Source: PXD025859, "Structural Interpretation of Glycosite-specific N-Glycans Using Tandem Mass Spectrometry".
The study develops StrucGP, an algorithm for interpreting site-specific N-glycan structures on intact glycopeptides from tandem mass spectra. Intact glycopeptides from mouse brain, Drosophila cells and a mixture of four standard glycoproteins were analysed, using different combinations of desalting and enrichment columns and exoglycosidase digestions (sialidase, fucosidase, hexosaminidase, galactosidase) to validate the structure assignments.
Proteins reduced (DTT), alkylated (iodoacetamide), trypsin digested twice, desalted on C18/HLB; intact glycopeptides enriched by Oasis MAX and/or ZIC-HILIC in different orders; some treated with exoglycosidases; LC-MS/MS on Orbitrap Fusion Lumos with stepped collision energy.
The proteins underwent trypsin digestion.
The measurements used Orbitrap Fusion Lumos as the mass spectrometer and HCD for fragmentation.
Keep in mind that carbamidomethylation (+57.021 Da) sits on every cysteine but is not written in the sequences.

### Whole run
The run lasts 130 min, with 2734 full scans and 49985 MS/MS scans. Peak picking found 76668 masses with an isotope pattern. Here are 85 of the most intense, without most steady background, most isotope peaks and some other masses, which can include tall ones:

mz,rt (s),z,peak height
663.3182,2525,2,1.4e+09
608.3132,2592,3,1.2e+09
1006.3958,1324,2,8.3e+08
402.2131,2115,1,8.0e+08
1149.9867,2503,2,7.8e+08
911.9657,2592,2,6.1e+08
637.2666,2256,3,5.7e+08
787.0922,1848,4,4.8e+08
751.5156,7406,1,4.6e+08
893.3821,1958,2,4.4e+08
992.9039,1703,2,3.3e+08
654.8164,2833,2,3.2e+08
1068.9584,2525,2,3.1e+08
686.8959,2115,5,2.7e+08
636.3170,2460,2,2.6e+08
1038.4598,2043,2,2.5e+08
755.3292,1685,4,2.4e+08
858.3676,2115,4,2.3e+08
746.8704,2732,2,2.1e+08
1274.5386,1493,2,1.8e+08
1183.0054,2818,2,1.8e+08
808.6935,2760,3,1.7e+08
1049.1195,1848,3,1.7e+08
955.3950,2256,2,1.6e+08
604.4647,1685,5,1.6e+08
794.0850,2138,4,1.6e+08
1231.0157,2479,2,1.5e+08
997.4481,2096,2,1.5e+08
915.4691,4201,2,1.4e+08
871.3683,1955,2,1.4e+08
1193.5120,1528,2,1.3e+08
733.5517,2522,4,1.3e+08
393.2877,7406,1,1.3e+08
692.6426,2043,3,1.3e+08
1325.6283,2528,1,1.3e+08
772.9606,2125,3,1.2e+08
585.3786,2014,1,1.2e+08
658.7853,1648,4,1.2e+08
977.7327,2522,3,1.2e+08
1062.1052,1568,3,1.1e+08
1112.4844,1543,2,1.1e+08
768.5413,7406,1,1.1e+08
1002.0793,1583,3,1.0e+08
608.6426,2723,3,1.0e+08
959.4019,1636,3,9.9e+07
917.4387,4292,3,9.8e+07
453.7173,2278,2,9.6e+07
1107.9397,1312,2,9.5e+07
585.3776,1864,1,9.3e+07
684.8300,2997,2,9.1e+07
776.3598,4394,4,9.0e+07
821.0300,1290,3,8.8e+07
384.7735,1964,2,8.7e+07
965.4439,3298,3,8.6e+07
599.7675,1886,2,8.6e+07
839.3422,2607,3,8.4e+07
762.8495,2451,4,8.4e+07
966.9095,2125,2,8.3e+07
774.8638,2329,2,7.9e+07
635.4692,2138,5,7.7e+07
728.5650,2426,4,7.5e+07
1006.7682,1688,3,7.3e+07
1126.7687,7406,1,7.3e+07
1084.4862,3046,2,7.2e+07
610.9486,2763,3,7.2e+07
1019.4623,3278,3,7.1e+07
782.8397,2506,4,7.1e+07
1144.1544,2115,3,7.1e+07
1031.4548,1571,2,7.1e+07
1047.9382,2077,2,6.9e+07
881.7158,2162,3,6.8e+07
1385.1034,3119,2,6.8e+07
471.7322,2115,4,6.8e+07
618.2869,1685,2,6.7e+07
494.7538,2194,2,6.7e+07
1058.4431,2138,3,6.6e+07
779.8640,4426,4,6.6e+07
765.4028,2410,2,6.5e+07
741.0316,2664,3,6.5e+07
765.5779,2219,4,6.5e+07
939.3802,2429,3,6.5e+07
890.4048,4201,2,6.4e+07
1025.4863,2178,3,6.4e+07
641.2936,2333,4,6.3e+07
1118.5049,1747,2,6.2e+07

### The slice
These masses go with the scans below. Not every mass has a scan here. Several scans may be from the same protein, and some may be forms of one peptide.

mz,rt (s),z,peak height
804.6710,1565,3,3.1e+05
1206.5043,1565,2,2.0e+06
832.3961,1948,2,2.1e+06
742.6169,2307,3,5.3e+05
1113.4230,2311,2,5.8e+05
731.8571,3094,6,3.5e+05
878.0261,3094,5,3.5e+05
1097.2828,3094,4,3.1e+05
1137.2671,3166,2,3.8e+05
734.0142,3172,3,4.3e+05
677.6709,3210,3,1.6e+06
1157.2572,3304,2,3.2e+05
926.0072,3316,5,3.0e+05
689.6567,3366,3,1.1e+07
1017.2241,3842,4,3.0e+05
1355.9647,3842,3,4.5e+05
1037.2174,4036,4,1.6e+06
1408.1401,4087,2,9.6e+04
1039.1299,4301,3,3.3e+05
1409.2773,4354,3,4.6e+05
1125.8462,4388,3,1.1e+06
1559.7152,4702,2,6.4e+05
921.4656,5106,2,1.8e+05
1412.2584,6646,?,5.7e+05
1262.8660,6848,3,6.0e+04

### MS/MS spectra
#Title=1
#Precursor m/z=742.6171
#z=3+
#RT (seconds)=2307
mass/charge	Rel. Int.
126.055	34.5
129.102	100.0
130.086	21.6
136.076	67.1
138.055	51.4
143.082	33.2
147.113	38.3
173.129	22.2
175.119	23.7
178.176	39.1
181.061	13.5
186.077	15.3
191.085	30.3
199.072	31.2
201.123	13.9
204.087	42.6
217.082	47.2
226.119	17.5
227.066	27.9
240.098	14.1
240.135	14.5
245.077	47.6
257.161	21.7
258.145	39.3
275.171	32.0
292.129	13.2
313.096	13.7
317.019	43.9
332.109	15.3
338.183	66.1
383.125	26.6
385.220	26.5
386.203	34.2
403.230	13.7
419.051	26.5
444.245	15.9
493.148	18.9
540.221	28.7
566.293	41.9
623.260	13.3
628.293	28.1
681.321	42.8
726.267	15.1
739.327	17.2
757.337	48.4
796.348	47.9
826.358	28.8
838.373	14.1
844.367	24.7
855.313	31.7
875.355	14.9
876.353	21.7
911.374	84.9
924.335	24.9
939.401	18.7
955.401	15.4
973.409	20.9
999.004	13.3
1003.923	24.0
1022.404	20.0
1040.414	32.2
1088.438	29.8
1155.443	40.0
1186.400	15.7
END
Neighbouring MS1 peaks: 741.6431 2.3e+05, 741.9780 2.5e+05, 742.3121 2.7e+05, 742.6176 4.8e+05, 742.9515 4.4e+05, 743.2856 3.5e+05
Assigned peaks:
* 129.102 = y1-H2O
* 130.086 = y1-NH3
* 136.076 = imm. Y
* 147.113 = y1
* 173.129 = SL-CO internal
* 199.072 = ES-H2O internal
* 201.123 = SL internal
* 217.082 = ES internal
* 227.066 = DE-H2O internal
* 245.077 = DE internal
* 257.161 = y2-H2O
* 258.145 = y2-NH3
* 275.171 = y2
* 292.129 = YQ internal
* 332.109 = DES internal
* 385.220 = y3-H2O
* 386.203 = y3-NH3
* 403.230 = y3
* 444.245 = b4
* 566.293 = y4
* 628.293 = b6-H3PO4
* 681.321 = y5
* 726.267 = b6
* 757.337 = b7-H3PO4
* 796.348 = y6
* 844.367 = b8-H3PO4
* 855.313 = b7
* 911.374 = y7
* 924.335 = b8-H2O
* 973.409 = b9-H3PO4
* 1022.404 = y8-H2O
* 1040.414 = y8
* 1088.438 = b10-H3PO4
* 1155.443 = y9
Likeliest peptide: KSLDS(ph)DESEDEDDDYQQK, probability 0.90; or KS(ph)LDSDESEDEDDDYQQK, probability 0.05
Source protein: 28 kDa heat- and acid-stable phosphoprotein (Pdap1, Q3UHX2)

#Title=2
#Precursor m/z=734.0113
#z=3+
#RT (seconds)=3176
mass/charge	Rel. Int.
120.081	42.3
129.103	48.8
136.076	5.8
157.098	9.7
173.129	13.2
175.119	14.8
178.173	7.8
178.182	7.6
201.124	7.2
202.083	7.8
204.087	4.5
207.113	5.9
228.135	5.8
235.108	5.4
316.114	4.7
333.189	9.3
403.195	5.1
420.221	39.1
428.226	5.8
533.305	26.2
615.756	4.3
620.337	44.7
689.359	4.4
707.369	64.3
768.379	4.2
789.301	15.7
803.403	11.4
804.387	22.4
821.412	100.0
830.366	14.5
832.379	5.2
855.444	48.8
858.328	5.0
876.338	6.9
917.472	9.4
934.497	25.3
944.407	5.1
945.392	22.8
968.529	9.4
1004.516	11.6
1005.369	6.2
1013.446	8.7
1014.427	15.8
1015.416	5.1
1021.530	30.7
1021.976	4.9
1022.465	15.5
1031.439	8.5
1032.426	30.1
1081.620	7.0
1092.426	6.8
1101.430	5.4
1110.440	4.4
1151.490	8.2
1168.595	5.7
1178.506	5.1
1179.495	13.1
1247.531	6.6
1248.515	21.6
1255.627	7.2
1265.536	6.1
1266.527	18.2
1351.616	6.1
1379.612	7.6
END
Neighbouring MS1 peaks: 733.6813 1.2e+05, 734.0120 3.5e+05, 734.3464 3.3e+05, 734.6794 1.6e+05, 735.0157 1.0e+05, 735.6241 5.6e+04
Assigned peaks:
* 120.081 = imm. F
* 129.103 = a2
* 157.098 = b2
* 173.129 = SL-CO internal
* 175.119 = y1
* 201.124 = SL internal
* 202.083 = NS internal
* 207.113 = SF-CO internal
* 228.135 = LN internal
* 235.108 = SF internal
* 333.189 = y3
* 403.195 = y4-NH3
* 420.221 = y4
* 533.305 = y5
* 620.337 = y6
* 689.359 = y7-H2O
* 707.369 = y7
* 803.403 = y8-H2O
* 804.387 = y8-NH3
* 821.412 = y8
* 830.366 = b8
* 917.472 = y9-NH3
* 934.497 = y9
* 945.392 = b9
* 1013.446 = b20²⁺
* 1021.530 = y10
* 1022.465 = y19²⁺
* 1032.426 = b10
* 1168.595 = y11
* 1179.495 = b11
* 1248.515 = b12-H2O
* 1255.627 = y12
* 1266.527 = b12
* 1351.616 = a13
* 1379.612 = b13
Likeliest peptide: GVSGDREEN(deam)SFSLNSSISSAR, probability 0.98
Source protein: Microtubule-associated protein 2 (Map2, P20357)

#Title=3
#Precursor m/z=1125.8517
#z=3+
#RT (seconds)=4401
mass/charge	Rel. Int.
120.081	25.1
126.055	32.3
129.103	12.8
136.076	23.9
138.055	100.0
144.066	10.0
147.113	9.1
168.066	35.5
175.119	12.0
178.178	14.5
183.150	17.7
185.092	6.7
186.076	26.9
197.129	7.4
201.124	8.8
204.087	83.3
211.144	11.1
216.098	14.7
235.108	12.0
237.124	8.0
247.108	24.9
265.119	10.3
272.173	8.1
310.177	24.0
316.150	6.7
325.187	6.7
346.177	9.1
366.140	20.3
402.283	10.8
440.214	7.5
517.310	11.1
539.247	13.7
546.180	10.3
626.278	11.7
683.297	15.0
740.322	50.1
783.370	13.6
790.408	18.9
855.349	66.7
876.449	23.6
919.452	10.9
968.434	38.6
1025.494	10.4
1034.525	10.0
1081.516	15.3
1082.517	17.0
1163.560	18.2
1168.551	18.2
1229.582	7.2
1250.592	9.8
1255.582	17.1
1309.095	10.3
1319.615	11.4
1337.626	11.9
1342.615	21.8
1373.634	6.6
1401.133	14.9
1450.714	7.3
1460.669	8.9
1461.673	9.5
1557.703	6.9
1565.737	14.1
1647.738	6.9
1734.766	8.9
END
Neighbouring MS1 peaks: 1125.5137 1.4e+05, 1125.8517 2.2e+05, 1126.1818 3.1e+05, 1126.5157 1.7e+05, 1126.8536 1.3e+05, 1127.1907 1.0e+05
Assigned peaks:
* 120.081 = imm. F
* 136.076 = imm. Y
* 175.119 = y1
* 237.124 = a2
* 247.108 = b2-H2O
* 265.119 = b2
* 316.150 = N(deam)LS internal
* 325.187 = PVQ internal
* 346.177 = b3-H2O
* 402.283 = y3
* 440.214 = PVQD internal
* 517.310 = y4
* 790.408 = y7
* 919.452 = y8
* 1082.517 = y9
* 1229.582 = y10
* 1309.095 = y24²⁺
* 1373.634 = y12
* 1401.133 = y26²⁺
* 1460.669 = y13
* 1461.673 = y13+i
Likeliest peptide: YTVPLPSPVQDSEN(deam)LSGESGSFYEGTDDKVR picked at isotope +1, probability 0.70; or YTVPLPSPVQ(deam)DSENLSGESGSFYEGTDDKVR picked at isotope +1, probability 0.10
Source protein: Microtubule-associated protein 2 (Map2, P20357), if the peptide is right

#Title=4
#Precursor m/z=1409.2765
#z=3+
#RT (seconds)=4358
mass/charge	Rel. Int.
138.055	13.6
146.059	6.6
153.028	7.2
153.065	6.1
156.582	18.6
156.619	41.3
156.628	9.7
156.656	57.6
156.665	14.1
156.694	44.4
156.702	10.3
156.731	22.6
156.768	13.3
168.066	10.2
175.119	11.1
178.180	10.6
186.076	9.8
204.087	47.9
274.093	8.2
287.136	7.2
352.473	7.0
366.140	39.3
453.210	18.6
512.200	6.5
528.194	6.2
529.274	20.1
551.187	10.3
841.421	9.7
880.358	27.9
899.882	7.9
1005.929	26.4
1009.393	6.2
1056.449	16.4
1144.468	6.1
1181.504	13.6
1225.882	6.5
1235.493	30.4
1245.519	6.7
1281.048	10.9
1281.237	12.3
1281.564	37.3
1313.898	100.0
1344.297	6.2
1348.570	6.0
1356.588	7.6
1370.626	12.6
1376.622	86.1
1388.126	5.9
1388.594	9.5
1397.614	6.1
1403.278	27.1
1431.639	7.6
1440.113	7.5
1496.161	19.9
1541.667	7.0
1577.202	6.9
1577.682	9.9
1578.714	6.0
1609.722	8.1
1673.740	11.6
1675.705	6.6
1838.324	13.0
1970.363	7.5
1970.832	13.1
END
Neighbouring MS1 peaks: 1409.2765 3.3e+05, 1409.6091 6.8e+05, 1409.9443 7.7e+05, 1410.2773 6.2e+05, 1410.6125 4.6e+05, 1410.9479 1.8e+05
Assigned peaks:
* 175.119 = y1
* 287.136 = b3
* 453.210 = b5-H3PO4
* 529.274 = y4
* 551.187 = b5
* 880.358 = y7
* 899.882 = y15²⁺
* 1005.929 = y17²⁺
* 1009.393 = y8
* 1056.449 = y18²⁺
* 1144.468 = b11
* 1181.504 = y20²⁺
* 1235.493 = y10
* 1245.519 = y21²⁺
* 1281.048 = y22²⁺
* 1313.898 = y35³⁺
* 1348.570 = y11
* 1356.588 = y36³⁺
* 1376.622 = precursor-H3PO4³⁺
* 1388.126 = y24²⁺
* 1403.278 = precursor-H2O³⁺
* 1431.639 = y25²⁺
* 1496.161 = b28²⁺
* 1541.667 = y27²⁺
* 1577.202 = y28²⁺
* 1673.740 = b31²⁺
* 1838.324 = y33²⁺
* 1970.363 = y35²⁺
Likeliest peptide: ASQPS(ph)PPAQEAGYSTLAQSYTPDHPSELPEEPSS(ph)PQER, probability 0.60; or ASQPS(ph)PPAQEAGYSTLAQSYTPDHPSELPEEPS(ph)SPQER, probability 0.20
Source protein: Microtubule-associated protein 2 (Map2, P20357), if the peptide is right

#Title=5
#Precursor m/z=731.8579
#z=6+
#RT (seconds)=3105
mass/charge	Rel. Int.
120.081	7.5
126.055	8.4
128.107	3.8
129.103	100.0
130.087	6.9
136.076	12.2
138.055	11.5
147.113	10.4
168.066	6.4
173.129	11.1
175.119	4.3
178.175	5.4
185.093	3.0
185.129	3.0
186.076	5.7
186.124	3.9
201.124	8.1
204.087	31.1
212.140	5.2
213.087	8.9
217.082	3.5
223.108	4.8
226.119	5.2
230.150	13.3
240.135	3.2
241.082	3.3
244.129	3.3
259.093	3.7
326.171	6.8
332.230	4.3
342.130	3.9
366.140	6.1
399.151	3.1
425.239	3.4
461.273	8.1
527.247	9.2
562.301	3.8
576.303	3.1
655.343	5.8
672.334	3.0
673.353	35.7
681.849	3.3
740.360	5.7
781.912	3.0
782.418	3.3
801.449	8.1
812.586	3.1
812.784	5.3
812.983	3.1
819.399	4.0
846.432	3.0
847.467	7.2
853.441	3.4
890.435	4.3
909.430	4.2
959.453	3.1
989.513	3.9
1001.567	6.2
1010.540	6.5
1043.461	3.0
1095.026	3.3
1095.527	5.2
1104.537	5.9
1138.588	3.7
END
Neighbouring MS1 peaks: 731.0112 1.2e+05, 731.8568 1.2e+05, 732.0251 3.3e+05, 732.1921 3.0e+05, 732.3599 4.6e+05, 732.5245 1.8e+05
Assigned peaks:
* 129.103 = y1-H2O
* 130.087 = y1-NH3
* 136.076 = imm. Y
* 147.113 = y1
* 173.129 = a2
* 201.124 = b2
* 326.171 = PDL internal
* 332.230 = y3
* 342.130 = PDE internal
* 399.151 = PDEG internal
* 425.239 = PDLV internal
* 461.273 = y4
* 527.247 = PDEGK internal
* 562.301 = PDLVH internal
* 576.303 = y5
* 655.343 = y6-H2O
* 672.334 = y18³⁺
* 673.353 = y6
* 681.849 = y12²⁺
* 781.912 = y14²⁺
* 782.418 = y14²⁺+i
* 801.449 = y7
* 846.432 = y15²⁺
* 1001.567 = y9
* 1095.026 = y20²⁺
* 1095.527 = y20²⁺+i
Likeliest peptide: VTKPDLVHQEAVDKEESYESSGEHESLTMESLKPDEGKK, probability 0.90
Source protein: Microtubule-associated protein 2 (Map2, P20357)

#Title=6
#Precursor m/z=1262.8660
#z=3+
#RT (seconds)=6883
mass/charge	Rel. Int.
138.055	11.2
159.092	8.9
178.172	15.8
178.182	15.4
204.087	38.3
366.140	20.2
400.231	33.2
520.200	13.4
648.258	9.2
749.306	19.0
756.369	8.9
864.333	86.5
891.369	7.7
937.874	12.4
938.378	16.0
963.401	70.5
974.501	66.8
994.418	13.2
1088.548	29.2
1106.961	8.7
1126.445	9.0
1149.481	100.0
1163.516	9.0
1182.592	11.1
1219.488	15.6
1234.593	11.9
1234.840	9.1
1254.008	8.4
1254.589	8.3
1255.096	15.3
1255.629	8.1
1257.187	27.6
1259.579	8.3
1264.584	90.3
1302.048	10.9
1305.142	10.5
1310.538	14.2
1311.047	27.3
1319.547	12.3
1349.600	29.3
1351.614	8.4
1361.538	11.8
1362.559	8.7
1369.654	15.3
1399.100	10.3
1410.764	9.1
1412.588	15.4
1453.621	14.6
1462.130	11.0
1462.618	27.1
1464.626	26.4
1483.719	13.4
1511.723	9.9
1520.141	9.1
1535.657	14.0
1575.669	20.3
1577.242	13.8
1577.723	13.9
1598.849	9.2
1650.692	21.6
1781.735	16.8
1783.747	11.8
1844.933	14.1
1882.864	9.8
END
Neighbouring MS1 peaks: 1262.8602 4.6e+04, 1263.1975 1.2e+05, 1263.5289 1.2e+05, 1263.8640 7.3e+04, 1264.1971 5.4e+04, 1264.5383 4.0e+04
Assigned peaks:
* 159.092 = imm. W
* 520.200 = y4
* 648.258 = y5
* 749.306 = y6
* 864.333 = y7
* 891.369 = y15²⁺
* 937.874 = b16-H2O²⁺
* 938.378 = b16-H2O²⁺+i
* 963.401 = y8
* 994.418 = b17-H2O²⁺
* 1149.481 = y9
* 1219.488 = b21²⁺
* 1254.008 = b22-H2O²⁺
* 1257.187 = precursor-NH3³⁺
* 1310.538 = b23-H2O²⁺
* 1311.047 = b23-H2O²⁺+i
* 1319.547 = b23²⁺
* 1349.600 = y11
* 1361.538 = b11
* 1412.588 = b24²⁺
* 1453.621 = b25-NH3²⁺
* 1462.130 = b25²⁺
* 1464.626 = y12
* 1535.657 = y13
* 1575.669 = b13
* 1650.692 = y14
* 1781.735 = y15
Likeliest peptide: TETYDDYKDETTIDDSIMDADSLWVDTQDDDR, probability 0.90
Source protein: Microtubule-associated protein 2 (Map2, P20357)

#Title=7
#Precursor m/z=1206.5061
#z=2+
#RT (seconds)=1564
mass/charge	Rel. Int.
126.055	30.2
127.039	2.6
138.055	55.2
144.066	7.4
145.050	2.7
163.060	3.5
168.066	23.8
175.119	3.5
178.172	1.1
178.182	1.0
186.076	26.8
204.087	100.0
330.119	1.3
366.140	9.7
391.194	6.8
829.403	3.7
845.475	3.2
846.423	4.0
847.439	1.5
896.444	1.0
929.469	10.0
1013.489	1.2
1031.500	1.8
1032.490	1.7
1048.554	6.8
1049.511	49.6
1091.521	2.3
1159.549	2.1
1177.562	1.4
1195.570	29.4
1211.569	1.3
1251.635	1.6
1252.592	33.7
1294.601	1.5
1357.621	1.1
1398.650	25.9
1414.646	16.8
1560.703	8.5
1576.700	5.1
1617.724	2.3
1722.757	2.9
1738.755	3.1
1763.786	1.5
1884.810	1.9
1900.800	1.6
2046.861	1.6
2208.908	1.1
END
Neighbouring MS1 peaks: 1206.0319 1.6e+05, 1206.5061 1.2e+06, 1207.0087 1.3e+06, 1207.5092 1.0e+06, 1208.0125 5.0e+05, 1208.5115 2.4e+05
Assigned peaks:
* 138.055 = ox HexNAc fragment
* 144.066 = ox HexNAc fragment
* 168.066 = ox HexNAc-2H2O
* 175.119 = y1
* 186.076 = ox HexNAc-H2O
* 204.087 = ox HexNAc
* 366.140 = ox HexHexNAc
* 391.194 = y3
* 846.423 = Y0
* 1049.511 = Y1
* 1195.570 = Y1+Fuc
* 1252.592 = Y2
* 1398.650 = Y2+Fuc
* 1414.646 = Y3
* 1576.700 = Y4
* 1738.755 = Y5
Likeliest peptide: LLN(HexNAc3Hex5Fuc1)DSER, probability 0.90
Source protein: Glypican-1 (Gpc1, Q9QZF2)

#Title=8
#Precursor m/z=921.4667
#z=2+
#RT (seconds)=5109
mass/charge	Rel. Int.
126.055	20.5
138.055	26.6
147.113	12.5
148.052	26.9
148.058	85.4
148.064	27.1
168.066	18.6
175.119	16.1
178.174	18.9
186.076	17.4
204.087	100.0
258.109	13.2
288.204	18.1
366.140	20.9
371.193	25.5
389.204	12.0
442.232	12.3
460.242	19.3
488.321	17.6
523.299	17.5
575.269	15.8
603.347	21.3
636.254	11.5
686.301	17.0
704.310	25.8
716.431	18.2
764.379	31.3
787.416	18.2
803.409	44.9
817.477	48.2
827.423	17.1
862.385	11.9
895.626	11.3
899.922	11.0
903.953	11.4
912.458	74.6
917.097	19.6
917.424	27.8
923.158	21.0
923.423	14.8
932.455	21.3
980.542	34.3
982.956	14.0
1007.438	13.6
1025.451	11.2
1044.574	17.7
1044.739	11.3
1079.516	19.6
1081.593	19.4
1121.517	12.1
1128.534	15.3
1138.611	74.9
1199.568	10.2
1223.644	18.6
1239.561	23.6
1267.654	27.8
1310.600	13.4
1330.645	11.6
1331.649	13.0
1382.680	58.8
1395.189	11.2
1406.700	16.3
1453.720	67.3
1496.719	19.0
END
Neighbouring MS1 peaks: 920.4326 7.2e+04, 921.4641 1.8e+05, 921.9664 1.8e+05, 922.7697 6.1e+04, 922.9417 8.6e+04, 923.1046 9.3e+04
Assigned peaks:
* 175.119 = y1
* 258.109 = b3-H2O
* 288.204 = y2
* 371.193 = b4-H2O
* 389.204 = b4
* 442.232 = b5-H2O
* 460.242 = b5
* 488.321 = y4
* 575.269 = b6
* 603.347 = y5
* 686.301 = b7-H2O
* 704.310 = b7
* 716.431 = y6
* 817.477 = y7
* 827.423 = y15²⁺
* 862.385 = b9
* 912.458 = precursor-H2O²⁺
* 980.542 = y8
* 1007.438 = b10-H2O
* 1025.451 = b10
* 1081.593 = y9
* 1138.611 = y10
* 1267.654 = y11
* 1382.680 = y12
* 1453.720 = y13
Likeliest peptide: TSSIADEGTYTLDSILR, probability 0.65; or TSSIADEGTYTLDSIIR, probability 0.30
Source protein: Unconventional myosin-Va (Myo5a, Q99104)

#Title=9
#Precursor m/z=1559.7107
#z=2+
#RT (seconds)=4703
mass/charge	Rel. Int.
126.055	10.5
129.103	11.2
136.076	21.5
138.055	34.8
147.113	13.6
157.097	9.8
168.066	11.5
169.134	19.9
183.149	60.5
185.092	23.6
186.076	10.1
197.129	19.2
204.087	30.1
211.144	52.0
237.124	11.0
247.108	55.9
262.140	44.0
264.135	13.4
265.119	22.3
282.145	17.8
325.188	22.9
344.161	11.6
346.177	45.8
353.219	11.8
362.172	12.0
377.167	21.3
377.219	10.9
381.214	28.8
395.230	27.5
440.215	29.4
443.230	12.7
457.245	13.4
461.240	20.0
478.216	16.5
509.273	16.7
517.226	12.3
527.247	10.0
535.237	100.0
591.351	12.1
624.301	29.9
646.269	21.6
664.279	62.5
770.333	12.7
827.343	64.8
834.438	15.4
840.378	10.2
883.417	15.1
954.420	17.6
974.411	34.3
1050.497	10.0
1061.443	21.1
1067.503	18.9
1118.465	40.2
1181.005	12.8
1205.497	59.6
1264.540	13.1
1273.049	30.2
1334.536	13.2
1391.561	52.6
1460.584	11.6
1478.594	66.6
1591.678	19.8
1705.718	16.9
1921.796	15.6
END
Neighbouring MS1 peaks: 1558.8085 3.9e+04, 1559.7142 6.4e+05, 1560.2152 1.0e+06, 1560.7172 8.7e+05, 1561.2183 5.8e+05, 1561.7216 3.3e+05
Assigned peaks:
* 129.103 = y1-H2O
* 136.076 = imm. Y
* 147.113 = y1
* 157.097 = PS-CO internal
* 169.134 = VP-CO internal
* 183.149 = PL-CO internal
* 185.092 = PS internal
* 197.129 = VP internal
* 211.144 = PL internal
* 237.124 = a2
* 247.108 = b2-H2O
* 262.140 = y2
* 264.135 = PSP-H2O internal
* 265.119 = b2
* 282.145 = PSP internal
* 325.188 = PVQ internal
* 346.177 = b3-H2O
* 377.167 = y3
* 381.214 = PSPV internal
* 395.230 = PLPS internal
* 440.215 = PVQD internal
* 443.230 = b4-H2O
* 461.240 = b4
* 478.216 = y4
* 509.273 = PSPVQ internal
* 517.226 = y5-H2O
* 527.247 = PVQDS internal
* 535.237 = y5
* 591.351 = PLPSPV internal
* 624.301 = PSPVQD internal
* 646.269 = y6-H2O
* 664.279 = y6
* 827.343 = y7
* 974.411 = y8
* 1061.443 = y9
* 1118.465 = y10
* 1181.005 = y22²⁺
* 1205.497 = y11
* 1264.540 = y24-NH3²⁺
* 1273.049 = y24²⁺
* 1334.536 = y12
* 1391.561 = y13
* 1460.584 = y14-H2O
* 1478.594 = y14
* 1591.678 = y15
* 1705.718 = y16
* 1921.796 = y18
Likeliest peptide: YTVPLPSPVQDSENLSGESGSFYEGTDDK, probability 0.99
Source protein: Microtubule-associated protein 2 (Map2, P20357)

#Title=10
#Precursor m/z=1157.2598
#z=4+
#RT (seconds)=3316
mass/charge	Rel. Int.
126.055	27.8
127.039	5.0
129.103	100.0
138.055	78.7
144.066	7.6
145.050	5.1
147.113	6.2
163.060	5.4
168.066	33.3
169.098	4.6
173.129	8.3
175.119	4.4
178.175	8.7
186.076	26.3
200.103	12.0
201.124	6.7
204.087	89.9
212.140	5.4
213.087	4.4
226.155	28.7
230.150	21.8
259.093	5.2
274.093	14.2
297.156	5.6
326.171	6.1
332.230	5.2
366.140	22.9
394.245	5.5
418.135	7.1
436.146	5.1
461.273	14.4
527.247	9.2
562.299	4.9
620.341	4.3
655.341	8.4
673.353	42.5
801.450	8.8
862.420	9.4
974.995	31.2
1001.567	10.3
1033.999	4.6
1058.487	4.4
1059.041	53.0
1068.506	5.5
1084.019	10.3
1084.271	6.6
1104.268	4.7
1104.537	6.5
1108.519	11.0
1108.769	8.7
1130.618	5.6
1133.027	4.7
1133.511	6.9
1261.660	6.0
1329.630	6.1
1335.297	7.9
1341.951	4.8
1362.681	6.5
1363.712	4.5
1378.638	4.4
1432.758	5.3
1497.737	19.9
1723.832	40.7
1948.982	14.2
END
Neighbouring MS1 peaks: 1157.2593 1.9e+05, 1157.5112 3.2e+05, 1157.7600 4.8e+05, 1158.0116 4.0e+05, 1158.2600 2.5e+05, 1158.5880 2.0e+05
Assigned peaks:
* 129.103 = y1-H2O
* 147.113 = y1
* 173.129 = a2
* 201.124 = b2
* 332.230 = y3
* 461.273 = y4
* 655.341 = y6-H2O
* 673.353 = y6
* 801.450 = y7
* 1001.567 = y9
* 1130.618 = y10
* 1261.660 = y11
* 1432.758 = b13
Likeliest peptide: VTKPDLVHQEAVDKEES(ph)YES(ph)SGEHES(ph)LTMESLKPDEGKK, probability 0.15; or VTKPDLVHQEAVDKEES(ph)YESS(ph)GEHES(ph)LTMESLKPDEGKK, probability 0.15; or VTKPDLVHQEAVDKEES(ph)YES(ph)S(ph)GEHESLTMESLKPDEGKK, probability 0.10; or VTKPDLVHQEAVDKEESYES(ph)S(ph)GEHES(ph)LTMESLKPDEGKK, probability 0.10
Source protein: Microtubule-associated protein 2 (Map2, P20357), if the peptide is right

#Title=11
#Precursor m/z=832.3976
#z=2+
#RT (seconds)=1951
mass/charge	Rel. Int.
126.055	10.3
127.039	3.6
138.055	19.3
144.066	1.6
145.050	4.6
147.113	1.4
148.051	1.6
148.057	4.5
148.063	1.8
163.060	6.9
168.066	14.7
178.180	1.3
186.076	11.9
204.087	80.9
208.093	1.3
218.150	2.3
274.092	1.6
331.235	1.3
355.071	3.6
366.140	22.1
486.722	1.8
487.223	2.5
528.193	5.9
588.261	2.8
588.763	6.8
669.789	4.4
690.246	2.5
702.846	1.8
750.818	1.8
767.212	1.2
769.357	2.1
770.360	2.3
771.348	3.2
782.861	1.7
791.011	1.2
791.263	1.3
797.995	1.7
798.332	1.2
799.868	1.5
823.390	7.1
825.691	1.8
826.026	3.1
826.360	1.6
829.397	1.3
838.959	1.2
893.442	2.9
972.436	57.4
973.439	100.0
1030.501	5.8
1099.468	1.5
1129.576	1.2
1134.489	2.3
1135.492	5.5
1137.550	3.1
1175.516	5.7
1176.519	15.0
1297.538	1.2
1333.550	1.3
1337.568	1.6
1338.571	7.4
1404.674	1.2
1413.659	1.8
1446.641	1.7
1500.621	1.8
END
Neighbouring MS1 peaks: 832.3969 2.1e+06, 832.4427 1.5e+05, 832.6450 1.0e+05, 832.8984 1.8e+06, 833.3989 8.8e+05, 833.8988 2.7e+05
Assigned peaks:
* 147.113 = y1
* 218.150 = y2
* 331.235 = y3
* 702.846 = y13²⁺
* 771.348 = b7
* 782.861 = y14²⁺
* 823.390 = precursor-H2O²⁺
* 893.442 = y8
* 1030.501 = y9
* 1129.576 = y10
* 1333.550 = b12
* 1404.674 = y13
* 1446.641 = b13
Likeliest peptide: VCTSSVHSESCVIAK, probability 0.90
Source protein: Diacylglycerol kinase delta (Dgkd, E9PUQ8)

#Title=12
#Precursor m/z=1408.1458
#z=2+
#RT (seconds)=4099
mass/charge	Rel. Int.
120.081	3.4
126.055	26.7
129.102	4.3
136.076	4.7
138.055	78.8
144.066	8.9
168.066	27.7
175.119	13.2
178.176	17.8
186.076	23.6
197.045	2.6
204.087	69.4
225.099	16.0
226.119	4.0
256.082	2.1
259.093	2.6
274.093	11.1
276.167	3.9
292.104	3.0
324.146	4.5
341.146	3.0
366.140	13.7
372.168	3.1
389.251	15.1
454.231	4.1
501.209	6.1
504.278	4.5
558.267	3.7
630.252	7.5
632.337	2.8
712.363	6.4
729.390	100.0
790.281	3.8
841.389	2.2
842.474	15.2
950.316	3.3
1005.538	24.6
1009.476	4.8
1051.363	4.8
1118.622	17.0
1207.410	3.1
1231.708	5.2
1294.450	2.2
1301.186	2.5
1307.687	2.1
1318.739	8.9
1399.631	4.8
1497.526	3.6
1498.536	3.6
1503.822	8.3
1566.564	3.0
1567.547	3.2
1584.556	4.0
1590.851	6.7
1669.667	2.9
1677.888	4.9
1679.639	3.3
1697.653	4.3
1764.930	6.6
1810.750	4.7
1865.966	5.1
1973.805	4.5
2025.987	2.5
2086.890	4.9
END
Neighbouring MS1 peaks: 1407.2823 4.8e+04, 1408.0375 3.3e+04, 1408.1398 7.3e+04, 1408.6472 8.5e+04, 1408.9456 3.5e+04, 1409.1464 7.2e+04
Assigned peaks:
* 120.081 = imm. F
* 136.076 = imm. Y
* 175.119 = y1
* 225.099 = b2
* 226.119 = PQ internal
* 259.093 = EE internal
* 276.167 = y2
* 341.146 = PQD internal
* 372.168 = b3
* 389.251 = y3
* 454.231 = IPQD internal
* 501.209 = b4
* 504.278 = y4
* 630.252 = b5
* 632.337 = y5
* 712.363 = y6-NH3
* 729.390 = y6
* 790.281 = b6
* 842.474 = y7
* 950.316 = b7
* 1005.538 = y8
* 1051.363 = b8
* 1118.622 = y9
* 1207.410 = b10-H2O
* 1231.708 = y10
* 1294.450 = b11-H2O
* 1318.739 = y11
* 1399.631 = precursor-NH3²⁺
* 1497.526 = b13
* 1498.536 = b13+i
* 1503.822 = y13
* 1566.564 = b14-H2O
* 1567.547 = b14-NH3
* 1590.851 = y14
* 1669.667 = a15
* 1677.888 = y15
* 1679.639 = b15-H2O
* 1697.653 = b15
* 1764.930 = y16
* 1810.750 = b16
* 1865.966 = y17
* 1973.805 = b17
* 2025.987 = y18
* 2086.890 = b18
Likeliest peptide: HSFEECCTSSSGQSIIYIPQDITR, probability 0.99
Source protein: Inositol polyphosphate-4-phosphatase type I A (Inpp4a, Q9EPW0)

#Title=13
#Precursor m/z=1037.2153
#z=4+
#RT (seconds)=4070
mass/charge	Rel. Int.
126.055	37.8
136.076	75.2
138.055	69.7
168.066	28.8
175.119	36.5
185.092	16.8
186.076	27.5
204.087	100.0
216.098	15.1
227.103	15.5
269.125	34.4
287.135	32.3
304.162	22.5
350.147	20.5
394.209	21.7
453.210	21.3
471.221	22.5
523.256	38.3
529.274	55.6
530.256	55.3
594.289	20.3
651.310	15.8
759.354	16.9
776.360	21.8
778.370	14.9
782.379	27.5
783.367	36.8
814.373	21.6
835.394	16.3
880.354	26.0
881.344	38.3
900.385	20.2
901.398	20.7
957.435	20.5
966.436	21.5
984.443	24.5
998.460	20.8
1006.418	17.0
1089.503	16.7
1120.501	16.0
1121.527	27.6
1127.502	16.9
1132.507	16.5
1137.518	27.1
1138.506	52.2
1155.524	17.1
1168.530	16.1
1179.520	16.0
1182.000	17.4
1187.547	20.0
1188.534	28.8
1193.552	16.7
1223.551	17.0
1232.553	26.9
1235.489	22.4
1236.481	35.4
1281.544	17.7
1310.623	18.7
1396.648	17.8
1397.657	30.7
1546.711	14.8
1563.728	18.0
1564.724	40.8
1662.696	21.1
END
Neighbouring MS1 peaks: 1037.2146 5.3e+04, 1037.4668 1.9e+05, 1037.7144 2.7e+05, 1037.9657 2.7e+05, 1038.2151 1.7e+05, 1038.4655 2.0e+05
Assigned peaks:
* 136.076 = imm. Y
* 175.119 = y1
* 269.125 = b3-H2O
* 287.135 = b3
* 304.162 = y2
* 350.147 = PDH internal
* 394.209 = PPAQ internal
* 453.210 = b5-H2O
* 471.221 = b5
* 523.256 = PPAQE internal
* 529.274 = y4
* 594.289 = PPAQEA internal
* 782.379 = y7-H3PO4
* 880.354 = y7
* 1121.527 = b12
* 1132.507 = y20-H3PO4²⁺
* 1137.518 = y10-H3PO4
* 1235.489 = y10
* 1563.728 = y14-H3PO4
Likeliest peptide: ASQPSPPAQEAGYSTLAQSYTPDHPSELPEEPSS(ph)PQER, probability 0.30; or ASQPSPPAQEAGYSTLAQSYT(ph)PDHPSELPEEPSSPQER, probability 0.25; or ASQPSPPAQEAGYSTLAQS(ph)YTPDHPSELPEEPSSPQER, probability 0.10; or ASQPSPPAQEAGYSTLAQSYTPDHPS(ph)ELPEEPSSPQER, probability 0.10
Source protein: Microtubule-associated protein 2 (Map2, P20357), if the peptide is right

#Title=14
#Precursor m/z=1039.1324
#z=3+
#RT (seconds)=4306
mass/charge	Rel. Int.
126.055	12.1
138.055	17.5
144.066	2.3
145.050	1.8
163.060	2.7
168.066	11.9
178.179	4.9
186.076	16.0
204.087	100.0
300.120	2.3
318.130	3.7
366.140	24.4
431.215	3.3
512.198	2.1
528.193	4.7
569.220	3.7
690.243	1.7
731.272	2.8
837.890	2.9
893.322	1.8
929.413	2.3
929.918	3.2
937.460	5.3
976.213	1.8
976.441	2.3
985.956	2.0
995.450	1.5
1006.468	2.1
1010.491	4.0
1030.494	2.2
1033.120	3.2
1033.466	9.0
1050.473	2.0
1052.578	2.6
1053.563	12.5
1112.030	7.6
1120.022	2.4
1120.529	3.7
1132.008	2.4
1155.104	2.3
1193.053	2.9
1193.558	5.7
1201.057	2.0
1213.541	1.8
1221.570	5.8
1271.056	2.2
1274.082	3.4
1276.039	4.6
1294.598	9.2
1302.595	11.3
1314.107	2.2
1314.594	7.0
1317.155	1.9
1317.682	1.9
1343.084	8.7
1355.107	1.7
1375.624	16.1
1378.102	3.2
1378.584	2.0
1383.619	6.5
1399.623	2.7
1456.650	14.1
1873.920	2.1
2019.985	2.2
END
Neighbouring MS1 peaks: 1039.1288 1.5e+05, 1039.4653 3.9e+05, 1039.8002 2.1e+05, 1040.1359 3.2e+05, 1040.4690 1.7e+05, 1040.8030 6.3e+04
Assigned peaks:
* 300.120 = b3-H2O
* 318.130 = b3
* 431.215 = b4
* 929.413 = y17²⁺
* 929.918 = y17²⁺+i
* 985.956 = y18²⁺
* 1006.468 = precursor-H3PO4³⁺
* 1033.120 = precursor-H2O³⁺
* 1050.473 = y19²⁺
* 1213.541 = y21²⁺
* 1271.056 = y22²⁺
* 1343.084 = y24²⁺
* 1399.623 = y25²⁺
Likeliest peptide: STELGSDYYELSDSRGSAQESLDTIS(ph)PK, probability 0.60; or STELGSDYYELSDSRGSAQES(ph)LDTISPK, probability 0.10; or STELGSDYYELSDSRGSAQESLDT(ph)ISPK, probability 0.10
Source protein: Microtubule-associated protein 2 (Map2, P20357), if the peptide is right

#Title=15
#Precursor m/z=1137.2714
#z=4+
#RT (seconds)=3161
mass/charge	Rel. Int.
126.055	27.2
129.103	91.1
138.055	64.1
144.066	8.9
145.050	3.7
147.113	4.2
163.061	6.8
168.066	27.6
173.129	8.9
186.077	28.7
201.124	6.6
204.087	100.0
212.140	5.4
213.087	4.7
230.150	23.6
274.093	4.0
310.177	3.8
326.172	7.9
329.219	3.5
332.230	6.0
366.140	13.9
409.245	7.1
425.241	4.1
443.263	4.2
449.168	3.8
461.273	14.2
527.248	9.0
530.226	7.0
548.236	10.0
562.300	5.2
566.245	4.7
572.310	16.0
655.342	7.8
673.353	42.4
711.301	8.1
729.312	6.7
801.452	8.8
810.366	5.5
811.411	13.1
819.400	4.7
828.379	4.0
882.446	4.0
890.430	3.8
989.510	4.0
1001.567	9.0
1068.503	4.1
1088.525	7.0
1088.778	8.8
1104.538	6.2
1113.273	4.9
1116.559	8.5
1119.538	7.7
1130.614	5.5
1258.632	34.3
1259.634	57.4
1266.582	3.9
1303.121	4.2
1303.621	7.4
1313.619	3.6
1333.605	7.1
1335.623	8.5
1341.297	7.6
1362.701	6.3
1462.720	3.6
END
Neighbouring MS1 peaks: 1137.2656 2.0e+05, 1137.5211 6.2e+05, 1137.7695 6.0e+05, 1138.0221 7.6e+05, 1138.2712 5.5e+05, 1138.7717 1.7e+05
Assigned peaks:
* 129.103 = y1-H2O
* 147.113 = y1
* 173.129 = a2
* 201.124 = b2
* 329.219 = b3
* 332.230 = y3
* 409.245 = b4-NH3
* 443.263 = y4-H2O
* 461.273 = y4
* 655.342 = y6-H2O
* 673.353 = y6
* 801.452 = y7
* 1001.567 = y9
* 1130.614 = y10
* 1362.701 = y12
Likeliest peptide: VTKPDLVHQEAVDKEES(ph)YESSGEHES(ph)LTMESLKPDEGKK, probability 0.15; or VTKPDLVHQEAVDKEES(ph)YES(ph)SGEHESLTMESLKPDEGKK, probability 0.10; or VTKPDLVHQEAVDKEESYES(ph)SGEHES(ph)LTMESLKPDEGKK, probability 0.10; or VTKPDLVHQEAVDKEES(ph)YESS(ph)GEHESLTMESLKPDEGKK, probability 0.10
Source protein: Microtubule-associated protein 2 (Map2, P20357), if the peptide is right

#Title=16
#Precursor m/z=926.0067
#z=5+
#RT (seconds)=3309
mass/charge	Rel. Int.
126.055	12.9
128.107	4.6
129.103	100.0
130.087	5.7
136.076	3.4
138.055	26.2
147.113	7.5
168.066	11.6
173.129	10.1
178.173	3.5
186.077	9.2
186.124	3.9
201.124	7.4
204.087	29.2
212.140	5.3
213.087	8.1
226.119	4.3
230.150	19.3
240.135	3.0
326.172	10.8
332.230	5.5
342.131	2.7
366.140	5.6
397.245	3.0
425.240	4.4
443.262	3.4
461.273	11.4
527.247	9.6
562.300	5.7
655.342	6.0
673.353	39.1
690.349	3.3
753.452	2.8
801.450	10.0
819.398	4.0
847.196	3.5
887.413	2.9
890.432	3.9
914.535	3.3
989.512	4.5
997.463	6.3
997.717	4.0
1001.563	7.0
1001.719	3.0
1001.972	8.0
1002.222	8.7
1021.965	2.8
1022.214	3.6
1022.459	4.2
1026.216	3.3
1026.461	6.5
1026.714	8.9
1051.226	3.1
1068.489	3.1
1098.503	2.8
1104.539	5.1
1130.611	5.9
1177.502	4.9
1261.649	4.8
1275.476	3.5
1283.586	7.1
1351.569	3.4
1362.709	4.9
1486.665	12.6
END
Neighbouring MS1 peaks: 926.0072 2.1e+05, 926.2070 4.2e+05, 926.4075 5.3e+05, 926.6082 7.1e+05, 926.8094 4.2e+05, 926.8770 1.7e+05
Assigned peaks:
* 129.103 = y1-H2O
* 130.087 = y1-NH3
* 136.076 = imm. Y
* 147.113 = y1
* 173.129 = a2
* 201.124 = b2
* 326.172 = PDL internal
* 332.230 = y3
* 342.131 = PDE internal
* 425.240 = PDLV internal
* 443.262 = y4-H2O
* 461.273 = y4
* 527.247 = PDEGK internal
* 562.300 = PDLVH internal
* 655.342 = y6-H2O
* 673.353 = y6
* 753.452 = b7
* 801.450 = y7
* 914.535 = y8
* 1001.563 = y9
* 1130.611 = y10
* 1261.649 = y11
Likeliest peptide: VTKPDLVHQEAVDKEES(ph)YES(ph)S(ph)GEHESLTMESLKPDEGKK, probability 0.15; or VTKPDLVHQEAVDKEES(ph)YES(ph)SGEHES(ph)LTMESLKPDEGKK, probability 0.15; or VTKPDLVHQEAVDKEES(ph)YESS(ph)GEHES(ph)LTMESLKPDEGKK, probability 0.15; or VTKPDLVHQEAVDKEESYES(ph)S(ph)GEHES(ph)LTMESLKPDEGKK, probability 0.10
Source protein: Microtubule-associated protein 2 (Map2, P20357), if the peptide is right

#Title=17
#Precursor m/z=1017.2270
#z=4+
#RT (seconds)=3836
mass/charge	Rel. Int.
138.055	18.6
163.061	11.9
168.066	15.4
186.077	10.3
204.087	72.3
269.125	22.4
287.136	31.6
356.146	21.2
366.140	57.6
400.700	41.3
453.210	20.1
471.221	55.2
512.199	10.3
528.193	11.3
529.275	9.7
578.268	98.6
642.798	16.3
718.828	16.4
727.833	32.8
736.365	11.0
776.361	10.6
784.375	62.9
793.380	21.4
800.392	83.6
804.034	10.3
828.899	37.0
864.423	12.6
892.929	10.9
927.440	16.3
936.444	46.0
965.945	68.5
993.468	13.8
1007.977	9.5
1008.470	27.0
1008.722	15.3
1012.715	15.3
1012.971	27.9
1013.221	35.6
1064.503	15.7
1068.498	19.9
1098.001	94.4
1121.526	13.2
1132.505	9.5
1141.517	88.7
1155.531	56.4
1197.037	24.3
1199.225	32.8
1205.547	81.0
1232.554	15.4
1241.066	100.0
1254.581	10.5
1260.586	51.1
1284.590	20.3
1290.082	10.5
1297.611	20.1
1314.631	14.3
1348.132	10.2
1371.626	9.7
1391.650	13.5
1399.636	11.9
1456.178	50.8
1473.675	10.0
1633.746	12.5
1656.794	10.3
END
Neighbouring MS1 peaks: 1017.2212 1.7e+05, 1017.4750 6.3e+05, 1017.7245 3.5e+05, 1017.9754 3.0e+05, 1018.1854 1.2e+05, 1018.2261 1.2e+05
Assigned peaks:
* 269.125 = b3-H2O
* 287.136 = b3
* 356.146 = PEE internal
* 400.700 = y7²⁺
* 453.210 = b5-H2O
* 471.221 = b5
* 529.275 = y4
* 578.268 = y10²⁺
* 736.365 = b8
* 800.392 = y7
* 804.034 = y21³⁺
* 864.423 = b9
* 965.945 = y17²⁺
* 993.468 = b10
* 1012.715 = precursor-H2O⁴⁺
* 1012.971 = precursor-NH3⁴⁺
* 1013.221 = precursor-NH3⁴⁺+i
* 1064.503 = b11
* 1098.001 = y19²⁺
* 1121.526 = b12
* 1132.505 = y20-H2O²⁺
* 1141.517 = y20²⁺
* 1155.531 = y10
* 1197.037 = y21-NH3²⁺
* 1199.225 = y33³⁺
* 1205.547 = y21²⁺
* 1232.554 = y22-NH3²⁺
* 1241.066 = y22²⁺
* 1260.586 = y35³⁺
* 1284.590 = b13
* 1297.611 = y23²⁺
* 1348.132 = y24²⁺
* 1371.626 = b14
* 1391.650 = y25²⁺
* 1399.636 = b27²⁺
* 1456.178 = b28²⁺
* 1633.746 = b31²⁺
* 1656.794 = b17
Likeliest peptide: ASQPSPPAQEAGYSTLAQSYTPDHPSELPEEPSSPQER, probability 0.99
Source protein: Microtubule-associated protein 2 (Map2, P20357)

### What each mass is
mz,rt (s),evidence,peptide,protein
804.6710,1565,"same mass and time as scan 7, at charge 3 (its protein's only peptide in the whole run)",LLN(HexNAc3Hex5Fuc1)DSER,Gpc1 (rests on one peptide)
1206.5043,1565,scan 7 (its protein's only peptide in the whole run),LLN(HexNAc3Hex5Fuc1)DSER,Gpc1 (rests on one peptide)
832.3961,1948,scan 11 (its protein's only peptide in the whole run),VCTSSVHSESCVIAK,Dgkd (rests on one peptide)
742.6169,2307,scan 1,KSLDS(ph)DESEDEDDDYQQK (site uncertain),Pdap1
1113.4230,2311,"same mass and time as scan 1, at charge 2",KSLDS(ph)DESEDEDDDYQQK (site uncertain),Pdap1
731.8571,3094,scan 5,VTKPDLVHQEAVDKEESYESSGEHESLTMESLKPDEGKK,Map2
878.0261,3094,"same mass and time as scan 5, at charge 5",VTKPDLVHQEAVDKEESYESSGEHESLTMESLKPDEGKK,Map2
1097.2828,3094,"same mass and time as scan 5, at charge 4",VTKPDLVHQEAVDKEESYESSGEHESLTMESLKPDEGKK,Map2
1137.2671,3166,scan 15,VTKPDLVHQEAVDKEES(ph)YESSGEHES(ph)LTMESLKPDEGKK (only a guess),"Map2, if the peptide is right"
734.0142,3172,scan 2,GVSGDREEN(deam)SFSLNSSISSAR,Map2
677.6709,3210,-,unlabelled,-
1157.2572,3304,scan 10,VTKPDLVHQEAVDKEES(ph)YES(ph)SGEHES(ph)LTMESLKPDEGKK (only a guess),"Map2, if the peptide is right"
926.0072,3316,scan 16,VTKPDLVHQEAVDKEES(ph)YES(ph)S(ph)GEHESLTMESLKPDEGKK (only a guess),"Map2, if the peptide is right"
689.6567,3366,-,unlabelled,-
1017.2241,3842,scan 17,ASQPSPPAQEAGYSTLAQSYTPDHPSELPEEPSSPQER,Map2
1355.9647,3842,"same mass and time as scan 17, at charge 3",ASQPSPPAQEAGYSTLAQSYTPDHPSELPEEPSSPQER,Map2
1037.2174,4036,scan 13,ASQPSPPAQEAGYSTLAQSYTPDHPSELPEEPSS(ph)PQER (only a guess),"Map2, if the peptide is right"
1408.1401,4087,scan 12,HSFEECCTSSSGQSIIYIPQDITR,Inpp4a
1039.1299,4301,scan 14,STELGSDYYELSDSRGSAQESLDTIS(ph)PK (uncertain),"Map2, if the peptide is right"
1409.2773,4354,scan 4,ASQPS(ph)PPAQEAGYSTLAQSYTPDHPSELPEEPSS(ph)PQER (uncertain),"Map2, if the peptide is right"
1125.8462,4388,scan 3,YTVPLPSPVQDSEN(deam)LSGESGSFYEGTDDKVR picked at isotope +1 (uncertain),"Map2, if the peptide is right"
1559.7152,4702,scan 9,YTVPLPSPVQDSENLSGESGSFYEGTDDK,Map2
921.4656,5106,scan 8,TSSIADEGTYTLDSILR (I or L uncertain),Myo5a
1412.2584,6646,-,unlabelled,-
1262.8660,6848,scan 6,TETYDDYKDETTIDDSIMDADSLWVDTQDDDR,Map2

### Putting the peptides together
- Scans 2, 5, 6, 9 and 17: 5 peptides of Microtubule-associated protein 2 (Map2, P20357). These scans cover residues 622-659, 877-905, 1120-1158, 1371-1402 and 1558-1578 of its 1828 residues. Scans 3, 4, 10, 13, 14, 15 and 16 may belong here too.